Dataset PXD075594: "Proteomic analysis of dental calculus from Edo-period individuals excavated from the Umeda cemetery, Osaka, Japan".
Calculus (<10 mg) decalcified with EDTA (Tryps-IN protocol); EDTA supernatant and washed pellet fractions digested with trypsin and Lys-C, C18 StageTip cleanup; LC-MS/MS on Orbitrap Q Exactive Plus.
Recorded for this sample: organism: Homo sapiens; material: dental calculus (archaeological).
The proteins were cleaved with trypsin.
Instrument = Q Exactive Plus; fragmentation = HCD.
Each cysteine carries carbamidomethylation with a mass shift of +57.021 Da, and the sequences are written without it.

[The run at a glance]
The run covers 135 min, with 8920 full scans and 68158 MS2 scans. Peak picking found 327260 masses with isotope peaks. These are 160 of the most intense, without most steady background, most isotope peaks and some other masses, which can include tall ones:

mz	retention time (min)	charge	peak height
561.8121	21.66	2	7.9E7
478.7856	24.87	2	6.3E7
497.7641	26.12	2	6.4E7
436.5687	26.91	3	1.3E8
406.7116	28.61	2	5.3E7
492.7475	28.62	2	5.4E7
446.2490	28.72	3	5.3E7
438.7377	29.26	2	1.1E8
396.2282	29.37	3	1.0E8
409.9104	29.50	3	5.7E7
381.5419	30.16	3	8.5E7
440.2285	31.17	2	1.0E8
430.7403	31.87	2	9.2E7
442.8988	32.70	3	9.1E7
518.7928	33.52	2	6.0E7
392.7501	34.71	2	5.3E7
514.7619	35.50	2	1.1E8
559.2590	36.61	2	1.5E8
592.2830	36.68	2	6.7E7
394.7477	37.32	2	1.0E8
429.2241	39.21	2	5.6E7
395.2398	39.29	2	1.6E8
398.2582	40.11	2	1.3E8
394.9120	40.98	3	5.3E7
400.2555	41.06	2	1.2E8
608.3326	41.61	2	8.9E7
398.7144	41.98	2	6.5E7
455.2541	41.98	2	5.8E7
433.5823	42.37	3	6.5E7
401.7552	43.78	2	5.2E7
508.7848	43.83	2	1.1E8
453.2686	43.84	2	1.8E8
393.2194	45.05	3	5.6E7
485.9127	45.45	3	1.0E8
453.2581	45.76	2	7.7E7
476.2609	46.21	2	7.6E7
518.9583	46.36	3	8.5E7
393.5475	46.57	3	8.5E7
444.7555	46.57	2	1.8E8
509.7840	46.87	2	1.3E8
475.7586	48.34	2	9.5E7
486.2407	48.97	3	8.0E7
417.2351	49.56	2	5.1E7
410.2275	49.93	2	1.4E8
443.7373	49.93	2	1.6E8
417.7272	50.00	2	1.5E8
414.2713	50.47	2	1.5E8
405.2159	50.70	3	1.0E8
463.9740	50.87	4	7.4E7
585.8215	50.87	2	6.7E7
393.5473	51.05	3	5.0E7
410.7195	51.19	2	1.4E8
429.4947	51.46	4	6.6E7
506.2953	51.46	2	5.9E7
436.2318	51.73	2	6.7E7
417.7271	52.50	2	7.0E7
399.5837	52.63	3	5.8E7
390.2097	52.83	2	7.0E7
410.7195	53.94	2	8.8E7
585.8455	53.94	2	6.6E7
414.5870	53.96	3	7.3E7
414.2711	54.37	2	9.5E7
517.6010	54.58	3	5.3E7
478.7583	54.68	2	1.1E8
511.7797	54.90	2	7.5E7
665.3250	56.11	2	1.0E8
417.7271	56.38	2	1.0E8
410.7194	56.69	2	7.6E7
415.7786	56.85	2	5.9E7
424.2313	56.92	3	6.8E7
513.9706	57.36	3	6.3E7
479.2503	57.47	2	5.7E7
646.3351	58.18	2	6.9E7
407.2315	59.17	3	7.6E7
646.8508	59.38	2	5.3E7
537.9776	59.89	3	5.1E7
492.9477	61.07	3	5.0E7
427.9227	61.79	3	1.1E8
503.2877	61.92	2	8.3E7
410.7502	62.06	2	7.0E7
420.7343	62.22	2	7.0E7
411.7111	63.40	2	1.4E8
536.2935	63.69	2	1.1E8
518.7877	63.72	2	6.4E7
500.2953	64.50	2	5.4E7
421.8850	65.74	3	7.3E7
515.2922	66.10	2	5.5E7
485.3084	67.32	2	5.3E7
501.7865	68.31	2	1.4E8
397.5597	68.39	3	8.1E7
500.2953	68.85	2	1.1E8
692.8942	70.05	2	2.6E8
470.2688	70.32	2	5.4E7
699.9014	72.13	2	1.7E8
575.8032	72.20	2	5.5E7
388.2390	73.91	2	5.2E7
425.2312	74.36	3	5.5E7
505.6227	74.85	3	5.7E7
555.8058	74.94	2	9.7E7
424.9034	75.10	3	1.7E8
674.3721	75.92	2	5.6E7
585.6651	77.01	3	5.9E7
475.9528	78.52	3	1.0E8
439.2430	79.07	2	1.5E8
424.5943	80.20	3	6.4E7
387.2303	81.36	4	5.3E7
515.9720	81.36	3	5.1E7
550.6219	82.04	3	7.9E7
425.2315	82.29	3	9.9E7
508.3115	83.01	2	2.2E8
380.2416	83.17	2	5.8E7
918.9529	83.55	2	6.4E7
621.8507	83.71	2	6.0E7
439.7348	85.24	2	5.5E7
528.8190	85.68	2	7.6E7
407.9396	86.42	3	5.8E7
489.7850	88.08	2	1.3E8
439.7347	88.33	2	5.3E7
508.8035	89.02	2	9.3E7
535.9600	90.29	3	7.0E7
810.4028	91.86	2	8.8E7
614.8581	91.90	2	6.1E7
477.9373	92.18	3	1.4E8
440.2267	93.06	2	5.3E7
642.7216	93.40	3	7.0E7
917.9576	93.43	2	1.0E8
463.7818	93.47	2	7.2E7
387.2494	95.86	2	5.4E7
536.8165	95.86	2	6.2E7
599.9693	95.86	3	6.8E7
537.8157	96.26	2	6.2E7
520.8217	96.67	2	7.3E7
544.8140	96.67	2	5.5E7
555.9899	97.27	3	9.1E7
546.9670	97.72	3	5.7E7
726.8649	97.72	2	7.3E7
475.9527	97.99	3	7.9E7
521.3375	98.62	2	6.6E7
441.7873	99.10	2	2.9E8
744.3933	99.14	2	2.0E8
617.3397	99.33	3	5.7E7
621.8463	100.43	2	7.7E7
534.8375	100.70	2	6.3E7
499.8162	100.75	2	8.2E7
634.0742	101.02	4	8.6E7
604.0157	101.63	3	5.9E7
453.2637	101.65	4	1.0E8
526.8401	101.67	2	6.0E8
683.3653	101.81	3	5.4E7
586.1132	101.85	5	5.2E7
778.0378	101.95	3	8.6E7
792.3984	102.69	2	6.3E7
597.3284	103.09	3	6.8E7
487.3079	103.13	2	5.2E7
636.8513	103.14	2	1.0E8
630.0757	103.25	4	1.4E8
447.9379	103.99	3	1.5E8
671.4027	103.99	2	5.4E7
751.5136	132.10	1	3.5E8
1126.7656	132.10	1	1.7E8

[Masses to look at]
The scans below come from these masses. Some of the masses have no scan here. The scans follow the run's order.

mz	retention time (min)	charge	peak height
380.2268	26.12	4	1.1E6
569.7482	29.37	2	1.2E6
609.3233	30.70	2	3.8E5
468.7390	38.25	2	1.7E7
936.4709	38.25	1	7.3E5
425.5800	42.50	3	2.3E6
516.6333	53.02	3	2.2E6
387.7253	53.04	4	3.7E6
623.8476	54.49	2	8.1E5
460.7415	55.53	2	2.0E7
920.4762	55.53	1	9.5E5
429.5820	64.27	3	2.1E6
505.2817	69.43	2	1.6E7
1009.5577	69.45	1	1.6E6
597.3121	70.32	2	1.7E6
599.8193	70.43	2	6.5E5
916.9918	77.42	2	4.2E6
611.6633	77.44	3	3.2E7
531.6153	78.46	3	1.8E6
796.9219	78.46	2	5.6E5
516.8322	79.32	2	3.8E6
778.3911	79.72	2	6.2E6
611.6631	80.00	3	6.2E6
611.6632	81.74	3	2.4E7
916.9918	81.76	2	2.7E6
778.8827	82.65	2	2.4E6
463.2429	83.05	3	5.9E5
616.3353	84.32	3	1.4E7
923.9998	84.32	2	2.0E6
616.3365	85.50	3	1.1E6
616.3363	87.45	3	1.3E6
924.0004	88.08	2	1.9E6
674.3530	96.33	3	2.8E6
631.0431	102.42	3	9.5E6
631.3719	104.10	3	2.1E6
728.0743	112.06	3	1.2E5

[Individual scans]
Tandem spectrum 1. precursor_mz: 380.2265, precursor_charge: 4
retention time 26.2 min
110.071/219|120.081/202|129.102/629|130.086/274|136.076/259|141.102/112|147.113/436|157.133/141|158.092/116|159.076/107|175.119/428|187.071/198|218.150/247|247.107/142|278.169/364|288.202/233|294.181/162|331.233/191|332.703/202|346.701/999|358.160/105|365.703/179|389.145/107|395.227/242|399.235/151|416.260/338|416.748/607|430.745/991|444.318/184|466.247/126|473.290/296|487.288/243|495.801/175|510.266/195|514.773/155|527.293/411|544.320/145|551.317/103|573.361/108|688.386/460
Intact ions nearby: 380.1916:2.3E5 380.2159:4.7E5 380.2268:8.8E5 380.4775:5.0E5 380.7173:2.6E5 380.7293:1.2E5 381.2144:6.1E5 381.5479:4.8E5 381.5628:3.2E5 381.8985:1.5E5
What each peak is: 175.12 y1 +R, 288.20 y2 +L, 416.26 y3 +Q, 544.32 y4 +Q, 278.17 b4^2, 346.70 b5^2 +H, 395.23 b6^2 +P, 430.75 b7^2 +A, 487.29 b8^2 +L, 551.32 b9^2 +Q, 158.09 y1-NH3, 399.24 y3-NH3, 527.29 y4-NH3, 110.07 H immonium
Sequence: IRREHPALQQLR selected as M+1 (prob. 99%)

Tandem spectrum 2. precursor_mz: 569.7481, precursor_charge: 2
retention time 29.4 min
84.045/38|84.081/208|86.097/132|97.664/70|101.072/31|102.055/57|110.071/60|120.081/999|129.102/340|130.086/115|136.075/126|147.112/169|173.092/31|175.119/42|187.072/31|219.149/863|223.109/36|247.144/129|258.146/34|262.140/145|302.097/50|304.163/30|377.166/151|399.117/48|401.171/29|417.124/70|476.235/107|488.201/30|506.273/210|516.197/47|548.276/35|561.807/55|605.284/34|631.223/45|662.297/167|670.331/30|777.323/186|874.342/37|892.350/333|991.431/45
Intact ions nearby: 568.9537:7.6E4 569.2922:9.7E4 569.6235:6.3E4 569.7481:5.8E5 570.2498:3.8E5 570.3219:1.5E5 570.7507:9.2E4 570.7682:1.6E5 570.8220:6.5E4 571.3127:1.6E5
What each peak is: 147.11 y1 +K, 262.14 y2 +D, 377.17 y3 +D, 476.24 y4 +V, 662.30 y6 +GE, 777.32 y7 +D, 892.35 y8 +D, 247.14 b2 +FV, 129.10 y1-H2O, 130.09 y1-NH3, 874.34 y8-H2O, 219.15 a2, 187.07 internal GE, 302.10 internal DGE, 417.12 internal DDGE, 84.05 E-H2O immonium, 84.08 K-NH3 immonium, 102.06 E immonium, 120.08 F immonium
Sequence: FVDDGEVDDK (prob. 99%)

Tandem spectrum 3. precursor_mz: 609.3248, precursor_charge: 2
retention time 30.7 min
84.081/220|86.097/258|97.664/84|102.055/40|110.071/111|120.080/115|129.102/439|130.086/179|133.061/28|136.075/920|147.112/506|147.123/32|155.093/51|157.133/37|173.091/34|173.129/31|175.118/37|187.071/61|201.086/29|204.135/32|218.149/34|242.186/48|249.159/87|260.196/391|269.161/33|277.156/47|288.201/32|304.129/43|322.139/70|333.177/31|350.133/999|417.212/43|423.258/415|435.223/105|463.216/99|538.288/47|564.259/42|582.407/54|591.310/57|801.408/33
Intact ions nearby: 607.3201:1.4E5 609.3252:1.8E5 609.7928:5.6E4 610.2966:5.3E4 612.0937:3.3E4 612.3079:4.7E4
What each peak is: -
Sequence: unknown

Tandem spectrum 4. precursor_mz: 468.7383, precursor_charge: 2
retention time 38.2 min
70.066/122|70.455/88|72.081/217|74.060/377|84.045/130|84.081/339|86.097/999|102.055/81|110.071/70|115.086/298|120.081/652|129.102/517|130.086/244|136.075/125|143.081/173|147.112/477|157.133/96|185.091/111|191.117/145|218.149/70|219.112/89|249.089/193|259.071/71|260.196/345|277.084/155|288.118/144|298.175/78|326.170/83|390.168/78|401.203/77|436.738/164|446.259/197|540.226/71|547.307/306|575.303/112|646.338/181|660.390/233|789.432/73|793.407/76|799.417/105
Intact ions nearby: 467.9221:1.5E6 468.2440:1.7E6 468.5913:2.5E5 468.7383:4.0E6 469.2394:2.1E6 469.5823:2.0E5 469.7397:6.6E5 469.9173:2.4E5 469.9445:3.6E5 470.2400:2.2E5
What each peak is: 147.11 y1 +K, 260.20 y2 +L, 446.26 y4 +GE, 547.31 y5 +T, 660.39 y6 +L, 789.43 y7 +E, 277.08 b2 +M(+15.99)E, 390.17 b3 +L, 129.10 y1-H2O, 130.09 y1-NH3, 259.07 b2-H2O, 326.17 b3-CH4SO, 249.09 a2, 436.74 precursor-CH4SO^2, 288.12 internal TGE, 401.20 internal ELTG, 74.06 T immonium, 84.05 E-H2O immonium, 84.08 K-NH3 immonium, 86.10 L/I immonium, 102.06 E immonium
Sequence: M(+15.99)ELTGELK (prob. 99%)

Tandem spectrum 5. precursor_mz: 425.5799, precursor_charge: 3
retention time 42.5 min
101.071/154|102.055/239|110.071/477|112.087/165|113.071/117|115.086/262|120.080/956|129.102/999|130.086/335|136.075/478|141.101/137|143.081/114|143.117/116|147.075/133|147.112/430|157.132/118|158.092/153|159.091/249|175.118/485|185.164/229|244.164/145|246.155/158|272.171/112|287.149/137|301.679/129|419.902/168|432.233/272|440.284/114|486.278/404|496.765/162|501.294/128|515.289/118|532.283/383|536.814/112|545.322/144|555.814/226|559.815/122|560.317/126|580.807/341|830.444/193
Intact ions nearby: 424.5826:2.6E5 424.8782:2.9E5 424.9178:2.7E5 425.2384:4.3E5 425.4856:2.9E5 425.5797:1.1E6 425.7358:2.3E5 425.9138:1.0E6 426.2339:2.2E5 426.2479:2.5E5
What each peak is: 175.12 y1 +R, 246.16 y2 +A, 432.23 y3 +W, 545.32 y4 +L, 486.28 y8^2, 301.68 b5^2, 515.29 b8^2 +QLW, 158.09 y1-NH3, 555.81 y9-NH3^2, 287.15 b2-NH3, 419.90 precursor-NH3^3, 101.07 Q immonium, 112.09 R-NH3 immonium, 120.08 F immonium, 159.09 W immonium
Sequence: FRAARQLWAR (prob. 99%)

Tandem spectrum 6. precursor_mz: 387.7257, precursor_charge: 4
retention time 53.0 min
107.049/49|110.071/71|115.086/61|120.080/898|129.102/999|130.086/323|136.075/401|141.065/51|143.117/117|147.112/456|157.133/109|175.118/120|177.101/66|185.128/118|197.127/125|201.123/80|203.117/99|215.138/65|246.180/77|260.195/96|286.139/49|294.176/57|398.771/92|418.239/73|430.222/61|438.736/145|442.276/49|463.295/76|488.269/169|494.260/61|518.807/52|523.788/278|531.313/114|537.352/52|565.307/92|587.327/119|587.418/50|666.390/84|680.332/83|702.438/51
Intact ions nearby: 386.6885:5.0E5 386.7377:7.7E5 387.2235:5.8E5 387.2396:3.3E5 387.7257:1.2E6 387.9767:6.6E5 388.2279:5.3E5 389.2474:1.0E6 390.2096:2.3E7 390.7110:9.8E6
What each peak is: 147.11 y1 +K, 260.20 y2 +L, 398.77 y7^2, 463.30 y8^2 +E, 494.26 b4, 129.10 y1-H2O, 130.09 y1-NH3, 518.81 y9-H2O^2, 136.08 Y immonium
Sequence: TKYTEEVRPALLK (prob. 90%)

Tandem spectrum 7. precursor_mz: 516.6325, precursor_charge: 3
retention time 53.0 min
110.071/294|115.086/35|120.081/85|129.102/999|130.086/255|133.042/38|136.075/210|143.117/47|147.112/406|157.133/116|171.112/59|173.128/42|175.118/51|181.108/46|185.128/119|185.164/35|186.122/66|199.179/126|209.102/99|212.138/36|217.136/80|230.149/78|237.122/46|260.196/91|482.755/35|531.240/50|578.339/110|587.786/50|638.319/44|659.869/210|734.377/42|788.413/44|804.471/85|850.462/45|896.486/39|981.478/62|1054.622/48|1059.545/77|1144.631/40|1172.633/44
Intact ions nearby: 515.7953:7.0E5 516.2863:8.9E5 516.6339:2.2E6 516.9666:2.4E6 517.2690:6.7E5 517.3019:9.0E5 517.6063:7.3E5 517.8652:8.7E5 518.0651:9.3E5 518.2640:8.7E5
What each peak is: 147.11 y1 +K, 260.20 y2 +L, 1054.62 y9, 578.34 y10^2 +T, 659.87 y11^2 +Y, 230.15 b2 +TK, 129.10 y1-H2O, 130.09 y1-NH3, 212.14 b2-H2O, 136.08 Y immonium
Sequence: TKYTEEVRPALLK (prob. 90%)

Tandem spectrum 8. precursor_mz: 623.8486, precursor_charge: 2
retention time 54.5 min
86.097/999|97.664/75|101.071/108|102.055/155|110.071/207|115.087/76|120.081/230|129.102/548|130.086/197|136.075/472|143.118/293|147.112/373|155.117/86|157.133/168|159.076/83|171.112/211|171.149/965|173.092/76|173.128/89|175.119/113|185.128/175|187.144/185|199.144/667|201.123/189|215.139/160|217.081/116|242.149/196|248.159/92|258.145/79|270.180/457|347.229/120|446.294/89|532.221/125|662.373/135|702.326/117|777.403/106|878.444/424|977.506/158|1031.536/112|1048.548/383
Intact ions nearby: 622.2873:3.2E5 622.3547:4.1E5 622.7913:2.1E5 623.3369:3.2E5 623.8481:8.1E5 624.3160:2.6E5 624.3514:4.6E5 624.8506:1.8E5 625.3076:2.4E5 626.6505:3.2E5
What each peak is: 147.11 y1 +K, 248.16 y2 +T, 347.23 y3 +V, 446.29 y4 +V, 662.37 y6 +TD, 777.40 y7 +D, 878.44 y8 +T, 977.51 y9 +V, 1048.55 y10 +A, 199.14 b2 +VV, 270.18 b3 +A, 129.10 y1-H2O, 130.09 y1-NH3, 171.15 a2, 143.12 internal VA-CO, 171.11 internal VA, 173.13 internal VT-CO, 201.12 internal VT, 217.08 internal TD
Sequence: VVAVTDTDVVTK (prob. 99%)

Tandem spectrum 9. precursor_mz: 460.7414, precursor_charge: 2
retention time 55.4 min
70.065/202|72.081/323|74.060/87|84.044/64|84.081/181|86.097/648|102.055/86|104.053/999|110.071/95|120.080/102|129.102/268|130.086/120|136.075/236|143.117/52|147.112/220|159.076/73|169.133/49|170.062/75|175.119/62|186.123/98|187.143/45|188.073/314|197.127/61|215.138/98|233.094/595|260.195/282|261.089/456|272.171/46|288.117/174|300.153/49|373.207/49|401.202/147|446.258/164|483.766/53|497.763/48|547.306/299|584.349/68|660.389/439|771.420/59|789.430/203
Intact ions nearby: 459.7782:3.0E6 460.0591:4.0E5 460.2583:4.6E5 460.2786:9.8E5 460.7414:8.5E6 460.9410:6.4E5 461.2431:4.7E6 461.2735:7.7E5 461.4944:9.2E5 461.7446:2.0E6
Against scan 4, the neutral mass is about 15.99 Da lighter. The peaks in common include that scan's y1, y2, y4, y5, y6 and y7. Moved by the same mass: that scan's b2 to 261.09.
What each peak is: 147.11 y1 +K, 260.20 y2 +L, 446.26 y4 +GE, 547.31 y5 +T, 660.39 y6 +L, 789.43 y7 +E, 261.09 b2 +ME, 129.10 y1-H2O, 130.09 y1-NH3, 771.42 y7-H2O, 233.09 a2, 159.08 internal TG, 187.14 internal LT-CO, 197.13 internal LT-H2O, 215.14 internal LT, 288.12 internal TGE, 300.15 internal GEL, 401.20 internal ELTG, 74.06 T immonium, 84.04 E-H2O immonium, 84.08 K-NH3 immonium, 86.10 L/I immonium, 102.06 E immonium, 104.05 M immonium
Sequence: MELTGELK (prob. 99%)

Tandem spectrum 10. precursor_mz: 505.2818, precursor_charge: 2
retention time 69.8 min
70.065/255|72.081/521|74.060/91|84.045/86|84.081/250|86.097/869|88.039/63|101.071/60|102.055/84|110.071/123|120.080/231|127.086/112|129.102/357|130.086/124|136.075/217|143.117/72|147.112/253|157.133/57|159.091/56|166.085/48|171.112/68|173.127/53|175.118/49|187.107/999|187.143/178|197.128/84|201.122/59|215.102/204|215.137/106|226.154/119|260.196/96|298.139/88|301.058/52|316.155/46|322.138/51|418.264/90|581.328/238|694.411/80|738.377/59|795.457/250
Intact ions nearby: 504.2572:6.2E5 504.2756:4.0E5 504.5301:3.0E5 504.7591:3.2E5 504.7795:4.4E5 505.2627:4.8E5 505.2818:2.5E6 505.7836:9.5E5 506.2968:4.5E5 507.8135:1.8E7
What each peak is: 147.11 y1 +K, 260.20 y2 +I, 418.26 y4 +GT, 581.33 y5 +Y, 694.41 y6 +L, 795.46 y7 +T, 215.10 b2 +DV, 129.10 y1-H2O, 130.09 y1-NH3, 201.12 y4-NH3^2, 298.14 b3-H2O, 88.04 a1, 187.11 a2, 187.14 internal TL-CO, 197.13 internal TL-H2O, 215.14 internal TL, 322.14 internal YGT, 72.08 V immonium, 74.06 T immonium, 84.08 K-NH3 immonium, 86.10 L/I immonium, 136.08 Y immonium
Sequence: DVTLYGTIK (prob. 99%)

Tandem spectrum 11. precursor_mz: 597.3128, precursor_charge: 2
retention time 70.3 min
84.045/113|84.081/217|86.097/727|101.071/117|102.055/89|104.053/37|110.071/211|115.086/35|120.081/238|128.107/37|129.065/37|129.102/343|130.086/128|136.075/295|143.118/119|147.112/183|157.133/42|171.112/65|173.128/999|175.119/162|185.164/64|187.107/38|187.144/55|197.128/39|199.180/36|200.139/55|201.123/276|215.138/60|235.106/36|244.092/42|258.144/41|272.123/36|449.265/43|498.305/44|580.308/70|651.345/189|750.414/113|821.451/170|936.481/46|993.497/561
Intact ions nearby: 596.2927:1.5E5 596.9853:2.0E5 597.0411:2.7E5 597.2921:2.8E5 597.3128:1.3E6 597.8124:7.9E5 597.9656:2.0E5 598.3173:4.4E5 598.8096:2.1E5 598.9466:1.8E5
What each peak is: 175.12 y1 +R, 580.31 y4 +YIE, 651.35 y5 +A, 750.41 y6 +V, 821.45 y7 +A, 936.48 y8 +D, 993.50 y9 +G, 201.12 b2 +TV, 258.14 b3 +G, 173.13 a2, 143.12 internal AV-CO, 171.11 internal AV, 235.11 internal AY, 244.09 internal GDA, 272.12 internal VGD, 84.05 E-H2O immonium, 86.10 L/I immonium, 102.06 E immonium, 136.08 Y immonium
Sequence: TVGDAVAYIER (prob. 99%)

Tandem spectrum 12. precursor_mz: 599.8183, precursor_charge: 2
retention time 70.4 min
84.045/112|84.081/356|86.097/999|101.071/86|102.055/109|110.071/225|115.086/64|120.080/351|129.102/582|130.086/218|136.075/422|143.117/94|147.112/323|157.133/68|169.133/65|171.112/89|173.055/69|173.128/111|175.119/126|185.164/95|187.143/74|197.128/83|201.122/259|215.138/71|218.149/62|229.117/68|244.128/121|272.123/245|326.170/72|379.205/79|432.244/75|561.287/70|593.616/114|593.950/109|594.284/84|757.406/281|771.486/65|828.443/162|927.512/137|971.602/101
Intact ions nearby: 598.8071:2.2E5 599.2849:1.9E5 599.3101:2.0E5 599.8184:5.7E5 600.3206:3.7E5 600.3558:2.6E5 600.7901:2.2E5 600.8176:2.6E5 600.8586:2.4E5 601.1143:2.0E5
What each peak is: 147.11 y1 +K, 432.24 y4 +LGD, 561.29 y5 +E, 757.41 y7 +PV, 379.21 y7^2, 828.44 y8 +A, 927.51 y9 +V, 173.06 b2 +N(+0.98)G, 272.12 b3 +V, 129.10 y1-H2O, 130.09 y1-NH3, 244.13 a3, 143.12 internal VA-CO, 169.13 internal PV-CO, 171.11 internal VA, 197.13 internal PV, 201.12 internal VE-CO, 229.12 internal VE, 326.17 internal PVE, 84.05 E-H2O immonium, 84.08 K-NH3 immonium, 86.10 L/I immonium, 102.06 E immonium
Sequence: N(+0.98)GVVAPVELGDK (prob. 98%)

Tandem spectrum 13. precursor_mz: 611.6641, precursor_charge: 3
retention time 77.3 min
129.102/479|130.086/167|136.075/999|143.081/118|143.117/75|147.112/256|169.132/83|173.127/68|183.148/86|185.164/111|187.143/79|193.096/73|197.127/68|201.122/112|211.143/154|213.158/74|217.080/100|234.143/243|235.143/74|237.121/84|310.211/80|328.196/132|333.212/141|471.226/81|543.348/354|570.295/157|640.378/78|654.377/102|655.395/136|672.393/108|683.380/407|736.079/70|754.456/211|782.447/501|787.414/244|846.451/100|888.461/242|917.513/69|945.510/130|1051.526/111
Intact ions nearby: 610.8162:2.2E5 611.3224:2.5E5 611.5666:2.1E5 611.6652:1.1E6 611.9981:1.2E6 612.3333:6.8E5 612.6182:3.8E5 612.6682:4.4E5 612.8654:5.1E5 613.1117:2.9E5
What each peak is: 147.11 y1 +K, 234.14 y2 +S, 333.21 y3 +V, 543.35 y5 +PL, 672.39 y6 +E, 787.41 y7 +D, 888.46 y8 +T, 1051.53 y9 +Y, 143.08 b2 +AA, 471.23 b5 +DGR, 570.30 b6 +V, 683.38 b7 +L, 782.45 b8 +V, 945.51 b9 +Y, 129.10 y1-H2O, 130.09 y1-NH3, 654.38 y6-H2O, 754.46 a8, 917.51 a9, 183.15 internal PL-CO, 185.16 internal VL-CO, 211.14 internal PL, 213.16 internal VL, 217.08 internal TD, 310.21 internal PLV, 136.08 Y immonium
Sequence: AADGRVLVYTDEPLVSK (prob. 99%)

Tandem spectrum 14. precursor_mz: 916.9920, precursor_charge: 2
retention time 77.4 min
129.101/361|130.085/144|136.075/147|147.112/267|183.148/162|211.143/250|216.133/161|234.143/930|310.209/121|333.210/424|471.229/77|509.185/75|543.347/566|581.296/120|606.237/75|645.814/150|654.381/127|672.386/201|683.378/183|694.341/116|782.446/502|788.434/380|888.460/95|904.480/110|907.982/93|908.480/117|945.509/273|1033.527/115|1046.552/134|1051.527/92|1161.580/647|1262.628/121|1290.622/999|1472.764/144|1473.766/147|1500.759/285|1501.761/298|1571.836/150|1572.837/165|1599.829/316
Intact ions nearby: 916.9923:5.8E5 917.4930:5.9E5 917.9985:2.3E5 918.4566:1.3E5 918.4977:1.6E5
Same neutral mass as scan 13, at another charge and at about the same time. The peaks in common include that scan's b9, y1, y2, y3, y5, y6, y8 and y9.
What each peak is: 147.11 y1 +K, 234.14 y2 +S, 333.21 y3 +V, 543.35 y5 +PL, 672.39 y6 +E, 888.46 y8 +TD, 1051.53 y9 +Y, 788.43 y14^2, 471.23 b5, 683.38 b7 +VL, 782.45 b8 +V, 945.51 b9 +Y, 1046.55 b10 +T, 1161.58 b11 +D, 581.30 b11^2, 1290.62 b12 +E, 645.81 b12^2, 694.34 b13^2 +P, 1500.76 b14 +L, 1599.83 b15 +V, 129.10 y1-H2O, 130.09 y1-NH3, 216.13 y2-H2O, 654.38 y6-H2O, 1262.63 a12, 1472.76 a14, 1571.84 a15, 907.98 precursor-H2O^2, 183.15 internal PL-CO, 211.14 internal PL, 310.21 internal PLV, 509.19 internal YTDE, 136.08 Y immonium, 908.48 precursor-H2O^2 isotope, 1473.77 a14 isotope, 1501.76 b14 isotope, 1572.84 a15 isotope
Sequence: AADGRVLVYTDEPLVSK (prob. 99%)

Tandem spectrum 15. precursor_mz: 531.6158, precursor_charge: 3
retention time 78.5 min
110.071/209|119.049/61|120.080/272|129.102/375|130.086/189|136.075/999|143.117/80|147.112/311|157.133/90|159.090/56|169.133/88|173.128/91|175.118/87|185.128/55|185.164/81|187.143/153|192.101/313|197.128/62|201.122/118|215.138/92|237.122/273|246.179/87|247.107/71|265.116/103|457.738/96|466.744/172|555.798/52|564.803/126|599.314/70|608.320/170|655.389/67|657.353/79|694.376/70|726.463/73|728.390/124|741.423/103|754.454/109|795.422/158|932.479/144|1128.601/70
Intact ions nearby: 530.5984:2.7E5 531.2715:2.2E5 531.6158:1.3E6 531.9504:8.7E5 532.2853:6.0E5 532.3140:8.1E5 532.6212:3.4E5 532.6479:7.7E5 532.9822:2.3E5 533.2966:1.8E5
What each peak is: 147.11 y1 +K, 246.18 y2 +V, 694.38 y6, 795.42 y7 +T, 932.48 y8 +H, 466.74 y8^2, 1128.60 y10 +PV, 564.80 y10^2, 608.32 y11^2 +S, 265.12 b2 +YT, 129.10 y1-H2O, 130.09 y1-NH3, 457.74 y8-H2O^2, 555.80 y10-H2O^2, 599.31 y11-H2O^2, 247.11 b2-H2O, 237.12 a2, 169.13 internal PV-CO, 173.13 internal IS-CO, 187.14 internal TI-CO, 197.13 internal PV, 201.12 internal IS, 215.14 internal TI, 110.07 H immonium, 136.08 Y immonium
Sequence: YTISPVHTVEGYVK (prob. 99%)

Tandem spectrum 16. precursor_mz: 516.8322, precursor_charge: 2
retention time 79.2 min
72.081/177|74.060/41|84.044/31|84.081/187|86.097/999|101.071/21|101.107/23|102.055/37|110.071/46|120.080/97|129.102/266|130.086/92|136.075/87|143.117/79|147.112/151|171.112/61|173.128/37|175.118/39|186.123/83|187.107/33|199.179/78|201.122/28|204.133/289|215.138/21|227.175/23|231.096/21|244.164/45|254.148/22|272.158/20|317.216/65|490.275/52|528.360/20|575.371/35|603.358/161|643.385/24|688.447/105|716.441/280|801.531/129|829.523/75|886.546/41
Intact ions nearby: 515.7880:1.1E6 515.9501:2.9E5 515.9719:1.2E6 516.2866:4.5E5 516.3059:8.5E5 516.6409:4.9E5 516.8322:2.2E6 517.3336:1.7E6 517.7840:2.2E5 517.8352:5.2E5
What each peak is: 147.11 y1 +K, 204.13 y2 +G, 317.22 y3 +I, 490.28 b4, 603.36 b5 +L, 716.44 b6 +L, 829.52 b7 +I, 886.55 b8 +G, 129.10 y1-H2O, 130.09 y1-NH3, 186.12 y2-H2O, 187.11 y2-NH3, 688.45 a6, 801.53 a7, 143.12 internal GL-CO, 171.11 internal GL, 199.18 internal LL-CO, 227.18 internal LL, 84.08 K-NH3 immonium, 86.10 L/I immonium, 101.11 K immonium, 136.08 Y immonium
Sequence: RGLYLLIGK (prob. 90%)

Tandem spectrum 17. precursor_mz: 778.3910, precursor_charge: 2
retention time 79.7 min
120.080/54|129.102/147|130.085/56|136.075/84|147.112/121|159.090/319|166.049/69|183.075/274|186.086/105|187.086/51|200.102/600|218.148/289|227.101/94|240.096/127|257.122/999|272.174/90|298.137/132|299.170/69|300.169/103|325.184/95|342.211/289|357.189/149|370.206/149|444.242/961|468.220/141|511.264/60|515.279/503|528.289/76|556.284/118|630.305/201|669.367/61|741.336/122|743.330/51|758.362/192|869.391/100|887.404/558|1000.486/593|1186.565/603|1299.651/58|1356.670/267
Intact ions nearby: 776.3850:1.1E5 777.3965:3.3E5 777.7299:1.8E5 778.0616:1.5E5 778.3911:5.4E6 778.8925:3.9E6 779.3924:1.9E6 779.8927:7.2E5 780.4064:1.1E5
What each peak is: 147.11 y1 +K, 218.15 y2 +A, 444.24 y4 +PE, 515.28 y5 +A, 630.31 y6 +D, 758.36 y7 +Q, 887.40 y8 +E, 1000.49 y9 +L, 1186.57 y10 +W, 1299.65 y11 +L, 1356.67 y12 +G, 200.10 b2 +AQ, 257.12 b3 +G, 370.21 b4 +L, 556.28 b5 +W, 669.37 b6 +L, 129.10 y1-H2O, 130.09 y1-NH3, 741.34 y7-NH3, 869.39 y8-H2O, 183.08 b2-NH3, 240.10 b3-NH3, 342.21 a4, 528.29 a5, 186.09 internal QG, 227.10 internal PE, 272.17 internal LW-CO, 298.14 internal APE, 299.17 internal QGL, 300.17 internal LW, 357.19 internal GLW, 159.09 W immonium
Sequence: AQGLWLEQDAPEAK (prob. 99%)

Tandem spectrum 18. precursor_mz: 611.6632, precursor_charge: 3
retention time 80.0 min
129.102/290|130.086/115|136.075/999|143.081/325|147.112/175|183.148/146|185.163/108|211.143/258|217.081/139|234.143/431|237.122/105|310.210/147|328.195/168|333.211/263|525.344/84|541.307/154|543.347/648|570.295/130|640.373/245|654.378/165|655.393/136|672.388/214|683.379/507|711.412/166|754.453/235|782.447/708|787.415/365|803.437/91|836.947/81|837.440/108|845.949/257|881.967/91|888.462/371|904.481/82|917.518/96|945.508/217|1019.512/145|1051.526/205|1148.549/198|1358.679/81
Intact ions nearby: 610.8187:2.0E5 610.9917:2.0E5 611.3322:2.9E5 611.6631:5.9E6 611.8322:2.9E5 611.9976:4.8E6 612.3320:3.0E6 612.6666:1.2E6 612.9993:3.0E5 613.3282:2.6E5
The same neutral mass as scan 14, at another charge, but 3 min later. Shared peaks include that scan's b9, y1, y2, y3, y5, y6, y8 and y9.
What each peak is: 147.11 y1 +K, 234.14 y2 +S, 333.21 y3 +V, 543.35 y5 +PL, 672.39 y6 +E, 787.42 y7 +D, 888.46 y8 +T, 1051.53 y9 +Y, 845.95 y15^2, 143.08 b2 +AA, 570.30 b6, 683.38 b7 +L, 782.45 b8 +V, 945.51 b9 +Y, 129.10 y1-H2O, 130.09 y1-NH3, 654.38 y6-H2O, 836.95 y15-H2O^2, 837.44 y15-NH3^2, 754.45 a8, 917.52 a9, 183.15 internal PL-CO, 211.14 internal PL, 217.08 internal TD, 310.21 internal PLV, 136.08 Y immonium
Sequence: AADGRVLVYTDEPLVSK (prob. 99%)

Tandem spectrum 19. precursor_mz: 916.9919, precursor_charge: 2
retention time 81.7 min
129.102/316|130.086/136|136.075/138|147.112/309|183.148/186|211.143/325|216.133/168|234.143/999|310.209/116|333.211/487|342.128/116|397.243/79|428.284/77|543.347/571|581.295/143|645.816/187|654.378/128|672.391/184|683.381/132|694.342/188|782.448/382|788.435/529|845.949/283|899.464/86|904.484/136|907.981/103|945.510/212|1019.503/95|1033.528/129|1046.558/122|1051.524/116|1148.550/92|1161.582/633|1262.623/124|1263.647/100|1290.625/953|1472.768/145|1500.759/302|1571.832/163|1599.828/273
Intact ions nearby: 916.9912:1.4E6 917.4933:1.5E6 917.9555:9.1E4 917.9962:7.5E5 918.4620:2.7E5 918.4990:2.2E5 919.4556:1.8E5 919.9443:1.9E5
Same precursor as scan 14, but 4 min later. The peaks in common include scan 14's b15, y1, y2, y3, y5, y6, y9 and y14^2.
What each peak is: 147.11 y1 +K, 234.14 y2 +S, 333.21 y3 +V, 543.35 y5 +PL, 672.39 y6 +E, 1051.52 y9 +YTD, 788.44 y14^2, 845.95 y15^2 +D, 683.38 b7, 782.45 b8 +V, 945.51 b9 +Y, 1046.56 b10 +T, 1161.58 b11 +D, 581.30 b11^2, 1290.63 b12 +E, 645.82 b12^2, 694.34 b13^2 +P, 1500.76 b14 +L, 1599.83 b15 +V, 129.10 y1-H2O, 130.09 y1-NH3, 216.13 y2-H2O, 428.28 y4-H2O, 654.38 y6-H2O, 1262.62 a12, 1472.77 a14, 1571.83 a15, 907.98 precursor-H2O^2, 183.15 internal PL-CO, 211.14 internal PL, 310.21 internal PLV, 342.13 internal DEP, 397.24 internal PLVS, 136.08 Y immonium
Sequence: AADGRVLVYTDEPLVSK (prob. 99%)

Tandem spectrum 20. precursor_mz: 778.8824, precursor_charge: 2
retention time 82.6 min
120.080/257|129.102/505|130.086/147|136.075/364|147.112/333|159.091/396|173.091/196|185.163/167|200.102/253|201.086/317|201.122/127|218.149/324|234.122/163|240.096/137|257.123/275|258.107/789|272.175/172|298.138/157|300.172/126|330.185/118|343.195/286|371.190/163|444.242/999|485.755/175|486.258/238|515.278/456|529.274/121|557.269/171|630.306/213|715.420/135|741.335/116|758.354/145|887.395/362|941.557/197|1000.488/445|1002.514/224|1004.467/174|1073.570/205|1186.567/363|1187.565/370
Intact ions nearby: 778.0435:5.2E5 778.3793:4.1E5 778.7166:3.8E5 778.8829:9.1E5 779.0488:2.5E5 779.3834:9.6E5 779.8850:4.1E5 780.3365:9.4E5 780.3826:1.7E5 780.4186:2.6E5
Compared with scan 17, the neutral mass is about 0.98 Da heavier. The peaks in common include that scan's y1, y2, y4, y5, y6, y9 and y10. Shifted by that mass: scan 17's b2 to 201.09, b3 to 258.11, b4 to 371.19, b5 to 557.27.
What each peak is: 147.11 y1 +K, 218.15 y2 +A, 444.24 y4 +PE, 515.28 y5 +A, 630.31 y6 +D, 1000.49 y9 +LEQ, 1186.57 y10 +W, 201.09 b2 +AQ(+0.98), 258.11 b3 +G, 371.19 b4 +L, 557.27 b5 +W, 129.10 y1-H2O, 130.09 y1-NH3, 201.12 y2-NH3, 741.34 y7-NH3, 240.10 b3-H2O, 173.09 a2, 343.20 a4, 529.27 a5, 298.14 internal APE, 159.09 W immonium, 1187.57 y10 isotope
Sequence: AQ(+0.98)GLWLEQDAPEAK (prob. 98%)

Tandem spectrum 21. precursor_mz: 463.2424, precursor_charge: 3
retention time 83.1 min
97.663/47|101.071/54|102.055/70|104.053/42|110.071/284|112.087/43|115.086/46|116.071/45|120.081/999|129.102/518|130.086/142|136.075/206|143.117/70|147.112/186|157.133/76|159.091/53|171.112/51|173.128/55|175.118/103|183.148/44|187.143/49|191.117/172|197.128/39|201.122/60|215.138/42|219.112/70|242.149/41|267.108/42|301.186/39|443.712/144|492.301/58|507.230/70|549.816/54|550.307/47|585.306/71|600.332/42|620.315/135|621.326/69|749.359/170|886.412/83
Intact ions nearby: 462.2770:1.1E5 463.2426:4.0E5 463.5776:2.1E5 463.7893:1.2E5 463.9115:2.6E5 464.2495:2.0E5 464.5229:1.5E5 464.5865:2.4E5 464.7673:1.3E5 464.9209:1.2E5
What each peak is: 175.12 y1 +R, 507.23 y4 +ATC, 620.32 y5 +L, 749.36 y6 +E, 886.41 y7 +H, 443.71 y7^2, 585.31 y10^2 +LGL, 219.11 b2 +FA, 191.12 a2, 143.12 internal LG-CO, 171.11 internal LG, 242.15 internal ALG, 267.11 internal HE, 102.06 E immonium, 110.07 H immonium, 112.09 R-NH3 immonium, 120.08 F immonium
Sequence: FALGLHELATCR (prob. 99%)

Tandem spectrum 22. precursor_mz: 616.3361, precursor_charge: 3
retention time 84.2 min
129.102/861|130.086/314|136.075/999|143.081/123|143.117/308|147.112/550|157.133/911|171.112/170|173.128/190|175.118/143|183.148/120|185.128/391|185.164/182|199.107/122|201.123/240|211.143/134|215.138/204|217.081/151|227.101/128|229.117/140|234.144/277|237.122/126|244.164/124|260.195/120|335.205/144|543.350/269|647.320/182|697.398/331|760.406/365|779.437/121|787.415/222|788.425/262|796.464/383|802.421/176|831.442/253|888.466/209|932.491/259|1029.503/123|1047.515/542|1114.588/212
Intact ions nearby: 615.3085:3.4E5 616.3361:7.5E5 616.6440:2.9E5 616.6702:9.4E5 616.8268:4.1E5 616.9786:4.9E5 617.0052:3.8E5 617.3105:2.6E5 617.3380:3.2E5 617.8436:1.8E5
What each peak is: -
Sequence: unassigned

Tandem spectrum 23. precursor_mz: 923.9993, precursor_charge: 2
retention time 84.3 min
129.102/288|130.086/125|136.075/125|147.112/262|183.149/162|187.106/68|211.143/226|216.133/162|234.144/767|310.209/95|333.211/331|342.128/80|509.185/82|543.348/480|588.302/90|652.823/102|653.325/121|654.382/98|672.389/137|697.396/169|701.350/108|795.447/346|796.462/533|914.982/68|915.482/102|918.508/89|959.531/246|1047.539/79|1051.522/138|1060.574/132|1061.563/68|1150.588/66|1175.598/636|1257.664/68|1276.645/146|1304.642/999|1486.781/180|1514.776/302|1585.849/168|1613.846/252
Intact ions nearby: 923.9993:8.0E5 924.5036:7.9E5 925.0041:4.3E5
Compared with scan 13, the neutral mass is about 14.01 Da heavier. Shared peaks include scan 13's y1, y2, y3, y5, y6 and y9. Shifted by that mass: scan 13's b7 to 697.40, b8 to 796.46, b9 to 959.53.
What each peak is: 147.11 y1 +K, 234.14 y2 +S, 333.21 y3 +V, 543.35 y5 +PL, 672.39 y6 +E, 1051.52 y9 +YTD, 1150.59 y10 +V, 795.45 y14^2, 697.40 b7, 796.46 b8 +V, 959.53 b9 +Y, 1060.57 b10 +T, 1175.60 b11 +D, 588.30 b11^2, 1304.64 b12 +E, 652.82 b12^2, 701.35 b13^2 +P, 1514.78 b14 +L, 1613.85 b15 +V, 129.10 y1-H2O, 130.09 y1-NH3, 216.13 y2-H2O, 654.38 y6-H2O, 1276.65 a12, 1486.78 a14, 1585.85 a15, 914.98 precursor-H2O^2, 915.48 precursor-NH3^2, 183.15 internal PL-CO, 187.11 internal VS, 211.14 internal PL, 310.21 internal PLV, 342.13 internal DEP, 509.19 internal YTDE, 136.08 Y immonium, 653.33 b12^2 isotope
Sequence: AADGR(+14.02)VLVYTDEPLVSK (prob. 75%); AAD(+14.02)GRVLVYTDEPLVSK (prob. 5%)
The doubt is over which residue is modified.

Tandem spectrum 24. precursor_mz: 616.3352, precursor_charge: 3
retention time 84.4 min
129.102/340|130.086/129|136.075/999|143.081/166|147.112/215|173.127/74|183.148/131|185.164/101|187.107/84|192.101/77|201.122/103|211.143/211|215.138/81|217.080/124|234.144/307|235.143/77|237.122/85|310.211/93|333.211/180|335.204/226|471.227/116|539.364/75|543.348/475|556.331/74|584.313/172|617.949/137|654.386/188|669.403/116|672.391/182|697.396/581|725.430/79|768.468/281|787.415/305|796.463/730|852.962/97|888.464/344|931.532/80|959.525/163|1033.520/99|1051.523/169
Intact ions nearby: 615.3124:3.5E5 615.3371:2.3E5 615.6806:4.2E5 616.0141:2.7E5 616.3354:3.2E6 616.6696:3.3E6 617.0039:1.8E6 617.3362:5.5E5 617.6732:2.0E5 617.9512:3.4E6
Against scan 13, the neutral mass is about 14.01 Da heavier. Shared peaks include that scan's y1, y2, y3, y5, y6, y7, y8 and y9. Moved by the same mass: scan 13's b6 to 584.31, b7 to 697.40, b8 to 796.46, b9 to 959.53.
What each peak is: 147.11 y1 +K, 234.14 y2 +S, 333.21 y3 +V, 543.35 y5 +PL, 672.39 y6 +E, 787.42 y7 +D, 888.46 y8 +T, 1051.52 y9 +Y, 852.96 y15^2, 143.08 b2 +AA, 584.31 b6, 697.40 b7 +L, 796.46 b8 +V, 959.53 b9 +Y, 129.10 y1-H2O, 130.09 y1-NH3, 215.14 y4-NH3^2, 654.39 y6-H2O, 1033.52 y9-H2O, 669.40 a7, 768.47 a8, 931.53 a9, 183.15 internal PL-CO, 187.11 internal VS, 211.14 internal PL, 217.08 internal TD, 310.21 internal PLV, 136.08 Y immonium
Sequence: AAD(+14.02)GRVLVYTDEPLVSK (prob. 50%); AADGR(+14.02)VLVYTDEPLVSK (prob. 30%)
The doubt is over which residue is modified.

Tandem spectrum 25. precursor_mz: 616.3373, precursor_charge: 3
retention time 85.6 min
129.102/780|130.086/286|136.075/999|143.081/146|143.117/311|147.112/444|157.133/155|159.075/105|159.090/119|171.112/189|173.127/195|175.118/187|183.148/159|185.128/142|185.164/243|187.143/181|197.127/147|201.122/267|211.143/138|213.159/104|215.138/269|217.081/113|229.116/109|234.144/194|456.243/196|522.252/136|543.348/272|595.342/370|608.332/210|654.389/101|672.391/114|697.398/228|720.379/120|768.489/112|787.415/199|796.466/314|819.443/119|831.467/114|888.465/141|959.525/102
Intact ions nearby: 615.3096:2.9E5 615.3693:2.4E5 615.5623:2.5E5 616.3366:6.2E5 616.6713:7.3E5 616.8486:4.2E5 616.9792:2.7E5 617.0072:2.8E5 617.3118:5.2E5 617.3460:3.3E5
What each peak is: -
Sequence: unidentified

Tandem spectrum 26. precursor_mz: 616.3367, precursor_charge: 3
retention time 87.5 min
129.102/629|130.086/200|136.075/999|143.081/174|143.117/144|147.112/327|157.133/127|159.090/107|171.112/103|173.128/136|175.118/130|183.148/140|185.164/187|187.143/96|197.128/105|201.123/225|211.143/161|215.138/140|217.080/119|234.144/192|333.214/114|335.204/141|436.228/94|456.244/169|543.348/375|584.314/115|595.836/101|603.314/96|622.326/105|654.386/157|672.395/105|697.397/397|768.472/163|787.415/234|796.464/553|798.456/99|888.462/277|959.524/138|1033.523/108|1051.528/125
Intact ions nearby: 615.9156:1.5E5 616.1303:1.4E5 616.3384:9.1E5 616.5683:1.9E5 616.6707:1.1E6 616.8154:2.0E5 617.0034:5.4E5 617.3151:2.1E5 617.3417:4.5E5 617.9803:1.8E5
Against scan 13, the neutral mass is about 14.02 Da heavier. Recurring here: scan 13's y1, y2, y3, y5, y6, y7, y8 and y9. Moved by the same mass: that scan's b6 to 584.31, b7 to 697.40, b8 to 796.46, b9 to 959.52.
What each peak is: 147.11 y1 +K, 234.14 y2 +S, 333.21 y3 +V, 543.35 y5 +PL, 672.40 y6 +E, 787.42 y7 +D, 888.46 y8 +T, 1051.53 y9 +Y, 143.08 b2 +AA, 584.31 b6, 697.40 b7 +L, 796.46 b8 +V, 959.52 b9 +Y, 129.10 y1-H2O, 130.09 y1-NH3, 215.14 y4-NH3^2, 1033.52 y9-H2O, 768.47 a8, 183.15 internal PL-CO, 211.14 internal PL, 217.08 internal TD, 136.08 Y immonium
Sequence: AAD(+14.02)GRVLVYTDEPLVSK (prob. 55%); AADGR(+14.02)VLVYTDEPLVSK (prob. 35%)
The doubt is over which residue is modified.

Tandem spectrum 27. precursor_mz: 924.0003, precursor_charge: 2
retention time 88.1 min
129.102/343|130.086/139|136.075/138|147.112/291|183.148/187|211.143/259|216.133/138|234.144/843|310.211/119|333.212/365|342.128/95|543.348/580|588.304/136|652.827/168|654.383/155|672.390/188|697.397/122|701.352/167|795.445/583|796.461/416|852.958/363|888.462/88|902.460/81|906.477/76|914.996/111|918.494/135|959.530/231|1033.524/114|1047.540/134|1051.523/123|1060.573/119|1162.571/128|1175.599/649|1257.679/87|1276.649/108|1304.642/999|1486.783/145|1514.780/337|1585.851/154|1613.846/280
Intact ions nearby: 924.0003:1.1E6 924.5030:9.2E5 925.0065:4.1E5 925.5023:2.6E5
What each peak is: -
Sequence: no confident match

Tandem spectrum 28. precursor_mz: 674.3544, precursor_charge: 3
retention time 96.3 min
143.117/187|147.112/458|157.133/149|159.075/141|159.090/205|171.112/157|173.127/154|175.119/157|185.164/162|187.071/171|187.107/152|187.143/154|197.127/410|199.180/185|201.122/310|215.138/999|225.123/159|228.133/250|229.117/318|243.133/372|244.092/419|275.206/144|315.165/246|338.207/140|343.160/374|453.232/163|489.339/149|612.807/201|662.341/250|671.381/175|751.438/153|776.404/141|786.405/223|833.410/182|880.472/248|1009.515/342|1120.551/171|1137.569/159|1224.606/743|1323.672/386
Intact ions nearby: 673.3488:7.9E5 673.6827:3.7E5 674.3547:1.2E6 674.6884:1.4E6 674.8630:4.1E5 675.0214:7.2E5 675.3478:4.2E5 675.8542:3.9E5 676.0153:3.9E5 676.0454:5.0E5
What each peak is: 147.11 y1 +K, 275.21 y2 +K, 489.34 y4 +TL, 751.44 y6 +FD, 880.47 y7 +E, 1009.52 y8 +E, 1137.57 y9 +Q, 1224.61 y10 +S, 612.81 y10^2, 1323.67 y11 +V, 662.34 y11^2, 833.41 y15^2, 243.13 b2 +EL, 1120.55 y9-NH3, 225.12 b2-H2O, 338.21 b3-H2O, 453.23 b4-H2O, 215.14 a2, 159.08 internal DA-CO, 187.07 internal DA, 187.11 internal VS, 201.12 internal LD-CO, 228.13 internal AGV, 229.12 internal LD, 244.09 internal DAG, 315.17 internal VSQ, 343.16 internal DAGV
Sequence: ELLDAGVVSQEEFDTLKK (prob. 99%)

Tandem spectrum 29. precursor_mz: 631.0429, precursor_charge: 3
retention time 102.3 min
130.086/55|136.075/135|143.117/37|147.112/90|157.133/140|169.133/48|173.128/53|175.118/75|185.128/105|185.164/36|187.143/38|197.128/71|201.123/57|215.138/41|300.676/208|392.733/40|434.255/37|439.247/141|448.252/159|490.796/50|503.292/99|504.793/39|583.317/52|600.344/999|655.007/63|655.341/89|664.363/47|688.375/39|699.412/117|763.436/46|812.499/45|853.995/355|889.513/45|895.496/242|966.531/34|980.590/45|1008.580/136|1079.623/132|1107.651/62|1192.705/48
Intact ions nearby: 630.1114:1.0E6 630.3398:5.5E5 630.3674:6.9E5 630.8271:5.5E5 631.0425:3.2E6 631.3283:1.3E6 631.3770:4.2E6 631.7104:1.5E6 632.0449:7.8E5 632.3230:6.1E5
What each peak is: 175.12 y1 +R, 503.29 y5, 600.34 y6 +P, 300.68 y6^2, 699.41 y7 +V, 812.50 y8 +I, 854.00 y16^2, 889.51 y17^2 +A, 185.13 b2 +IA, 1079.62 b10, 1192.71 b11 +I, 583.32 y6-NH3, 157.13 a2, 169.13 internal PV-CO, 187.14 internal LT-CO, 197.13 internal PV, 215.14 internal LT
Sequence: IAPVVREVSQIVPGGLTR (prob. 90%)

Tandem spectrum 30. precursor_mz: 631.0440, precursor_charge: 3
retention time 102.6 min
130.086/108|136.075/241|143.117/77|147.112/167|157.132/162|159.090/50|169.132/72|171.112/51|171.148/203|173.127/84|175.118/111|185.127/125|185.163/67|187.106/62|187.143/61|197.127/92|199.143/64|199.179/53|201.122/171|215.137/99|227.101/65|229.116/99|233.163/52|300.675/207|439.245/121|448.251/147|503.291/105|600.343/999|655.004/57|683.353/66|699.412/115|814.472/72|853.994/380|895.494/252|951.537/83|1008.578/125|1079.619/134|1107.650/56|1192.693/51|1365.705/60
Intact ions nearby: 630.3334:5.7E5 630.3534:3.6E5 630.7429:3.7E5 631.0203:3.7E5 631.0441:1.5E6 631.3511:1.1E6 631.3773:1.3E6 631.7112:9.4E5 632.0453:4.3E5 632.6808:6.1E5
The same precursor as scan 29 and at about the same time. The peaks in common include scan 29's b10, b11, y1, y5, y6, y6^2, y7 and y16^2.
What each peak is: 175.12 y1 +R, 503.29 y5, 600.34 y6 +P, 300.68 y6^2, 699.41 y7 +V, 853.99 y16^2, 185.13 b2 +IA, 1079.62 b10, 1192.69 b11 +I, 157.13 a2, 143.12 internal GL-CO, 169.13 internal PV-CO, 171.11 internal GL, 171.15 internal VV-CO, 187.11 internal VS, 187.14 internal LT-CO, 197.13 internal PV, 199.14 internal VV, 201.12 internal EV-CO, 215.14 internal LT, 229.12 internal EV
Sequence: IAPVVREVSQIVPGGLTR (prob. 90%)

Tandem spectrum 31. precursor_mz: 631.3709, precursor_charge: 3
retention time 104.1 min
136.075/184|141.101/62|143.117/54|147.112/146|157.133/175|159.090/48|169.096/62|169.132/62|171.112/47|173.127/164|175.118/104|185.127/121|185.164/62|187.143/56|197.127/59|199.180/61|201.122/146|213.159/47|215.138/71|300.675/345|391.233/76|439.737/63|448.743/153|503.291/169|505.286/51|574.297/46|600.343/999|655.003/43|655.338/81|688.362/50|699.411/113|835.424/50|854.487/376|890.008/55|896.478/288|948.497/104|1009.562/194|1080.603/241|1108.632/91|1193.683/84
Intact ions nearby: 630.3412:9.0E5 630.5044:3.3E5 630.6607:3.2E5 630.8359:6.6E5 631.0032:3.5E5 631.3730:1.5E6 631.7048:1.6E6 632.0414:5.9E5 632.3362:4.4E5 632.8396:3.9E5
Compared with scan 30, this peptide measures about 0.98 Da heavier. Shared peaks include that scan's b2, y1, y5, y6, y6^2 and y7. Shifted by that mass, divided by the ion's charge: scan 30's b10 to 1080.60, b11 to 1193.68, y16^2 to 854.49.
What each peak is: 175.12 y1 +R, 503.29 y5, 600.34 y6 +P, 300.68 y6^2, 699.41 y7 +V, 854.49 y16^2, 890.01 y17^2 +A, 185.13 b2 +IA, 1080.60 b10, 1193.68 b11 +I, 157.13 a2, 141.10 internal AP-CO, 143.12 internal GL-CO, 169.10 internal AP, 169.13 internal PV-CO, 171.11 internal GL, 185.16 internal IV-CO, 187.14 internal LT-CO, 197.13 internal PV, 213.16 internal IV, 215.14 internal LT
Sequence: IAPVVREVSQ(+0.98)IVPGGLTR (prob. 80%)

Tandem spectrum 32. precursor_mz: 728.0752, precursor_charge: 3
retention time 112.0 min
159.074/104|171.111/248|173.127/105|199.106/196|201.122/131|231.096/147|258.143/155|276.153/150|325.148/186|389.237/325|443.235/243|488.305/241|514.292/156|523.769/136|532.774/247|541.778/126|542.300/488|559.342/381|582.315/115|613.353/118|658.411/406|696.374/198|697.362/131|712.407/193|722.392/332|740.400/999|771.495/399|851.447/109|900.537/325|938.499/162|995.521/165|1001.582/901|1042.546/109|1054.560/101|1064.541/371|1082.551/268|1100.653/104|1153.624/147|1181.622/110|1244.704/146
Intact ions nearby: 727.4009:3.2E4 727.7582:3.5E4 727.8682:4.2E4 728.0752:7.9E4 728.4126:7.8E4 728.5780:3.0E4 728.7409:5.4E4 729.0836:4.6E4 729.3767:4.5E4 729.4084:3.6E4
What each peak is: 276.15 y2 +EK, 389.24 y3 +L, 488.31 y4 +V, 559.34 y5 +A, 658.41 y6 +V, 771.50 y7 +L, 900.54 y8 +E, 1001.58 y9 +T, 1100.65 y10 +V, 1244.70 y12 +GS, 159.07 b2 +SA, 443.24 b4 +QR, 542.30 b5 +V, 740.40 b7 +PT, 938.50 b9 +PT, 995.52 b10 +G, 1082.55 b11 +S, 541.78 b11^2, 1181.62 b12 +V, 258.14 y2-H2O, 1064.54 b11-H2O, 532.77 b11-H2O^2, 712.41 a7, 1054.56 a11, 1153.62 a12, 722.39 precursor-NH3^3, 171.11 internal VA, 173.13 internal VT-CO, 199.11 internal PT, 201.12 internal VT, 231.10 internal TE
Sequence: SAQRVPTPTGSVTELVAVLEK (prob. 99%)

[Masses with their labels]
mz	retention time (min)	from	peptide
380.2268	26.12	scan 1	IRREHPALQQLR selected as M+1
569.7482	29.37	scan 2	FVDDGEVDDK
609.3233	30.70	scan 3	unlabelled
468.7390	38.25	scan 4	M(+15.99)ELTGELK
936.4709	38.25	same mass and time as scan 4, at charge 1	M(+15.99)ELTGELK
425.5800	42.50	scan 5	FRAARQLWAR
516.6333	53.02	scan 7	TKYTEEVRPALLK
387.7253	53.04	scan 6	TKYTEEVRPALLK
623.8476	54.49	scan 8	VVAVTDTDVVTK
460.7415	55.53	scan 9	MELTGELK
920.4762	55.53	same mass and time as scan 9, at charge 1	MELTGELK
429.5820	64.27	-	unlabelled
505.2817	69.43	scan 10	DVTLYGTIK
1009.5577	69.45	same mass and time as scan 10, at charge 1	DVTLYGTIK
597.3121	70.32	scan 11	TVGDAVAYIER
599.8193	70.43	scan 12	N(+0.98)GVVAPVELGDK
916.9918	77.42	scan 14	AADGRVLVYTDEPLVSK
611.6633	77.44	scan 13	AADGRVLVYTDEPLVSK
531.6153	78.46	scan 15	YTISPVHTVEGYVK
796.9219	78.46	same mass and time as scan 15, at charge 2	YTISPVHTVEGYVK
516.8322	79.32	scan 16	RGLYLLIGK
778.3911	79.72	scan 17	AQGLWLEQDAPEAK
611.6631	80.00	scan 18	AADGRVLVYTDEPLVSK
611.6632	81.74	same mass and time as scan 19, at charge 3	AADGRVLVYTDEPLVSK
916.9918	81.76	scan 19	AADGRVLVYTDEPLVSK
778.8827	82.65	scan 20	AQ(+0.98)GLWLEQDAPEAK
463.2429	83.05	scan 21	FALGLHELATCR
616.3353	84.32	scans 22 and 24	AAD(+14.02)GRVLVYTDEPLVSK (uncertain)
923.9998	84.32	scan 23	AADGR(+14.02)VLVYTDEPLVSK (site uncertain)
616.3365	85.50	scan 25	unlabelled
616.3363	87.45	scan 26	AAD(+14.02)GRVLVYTDEPLVSK (site uncertain)
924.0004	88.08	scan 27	unlabelled
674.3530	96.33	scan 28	ELLDAGVVSQEEFDTLKK
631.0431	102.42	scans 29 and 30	IAPVVREVSQIVPGGLTR
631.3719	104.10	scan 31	IAPVVREVSQ(+0.98)IVPGGLTR (uncertain)
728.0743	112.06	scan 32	SAQRVPTPTGSVTELVAVLEK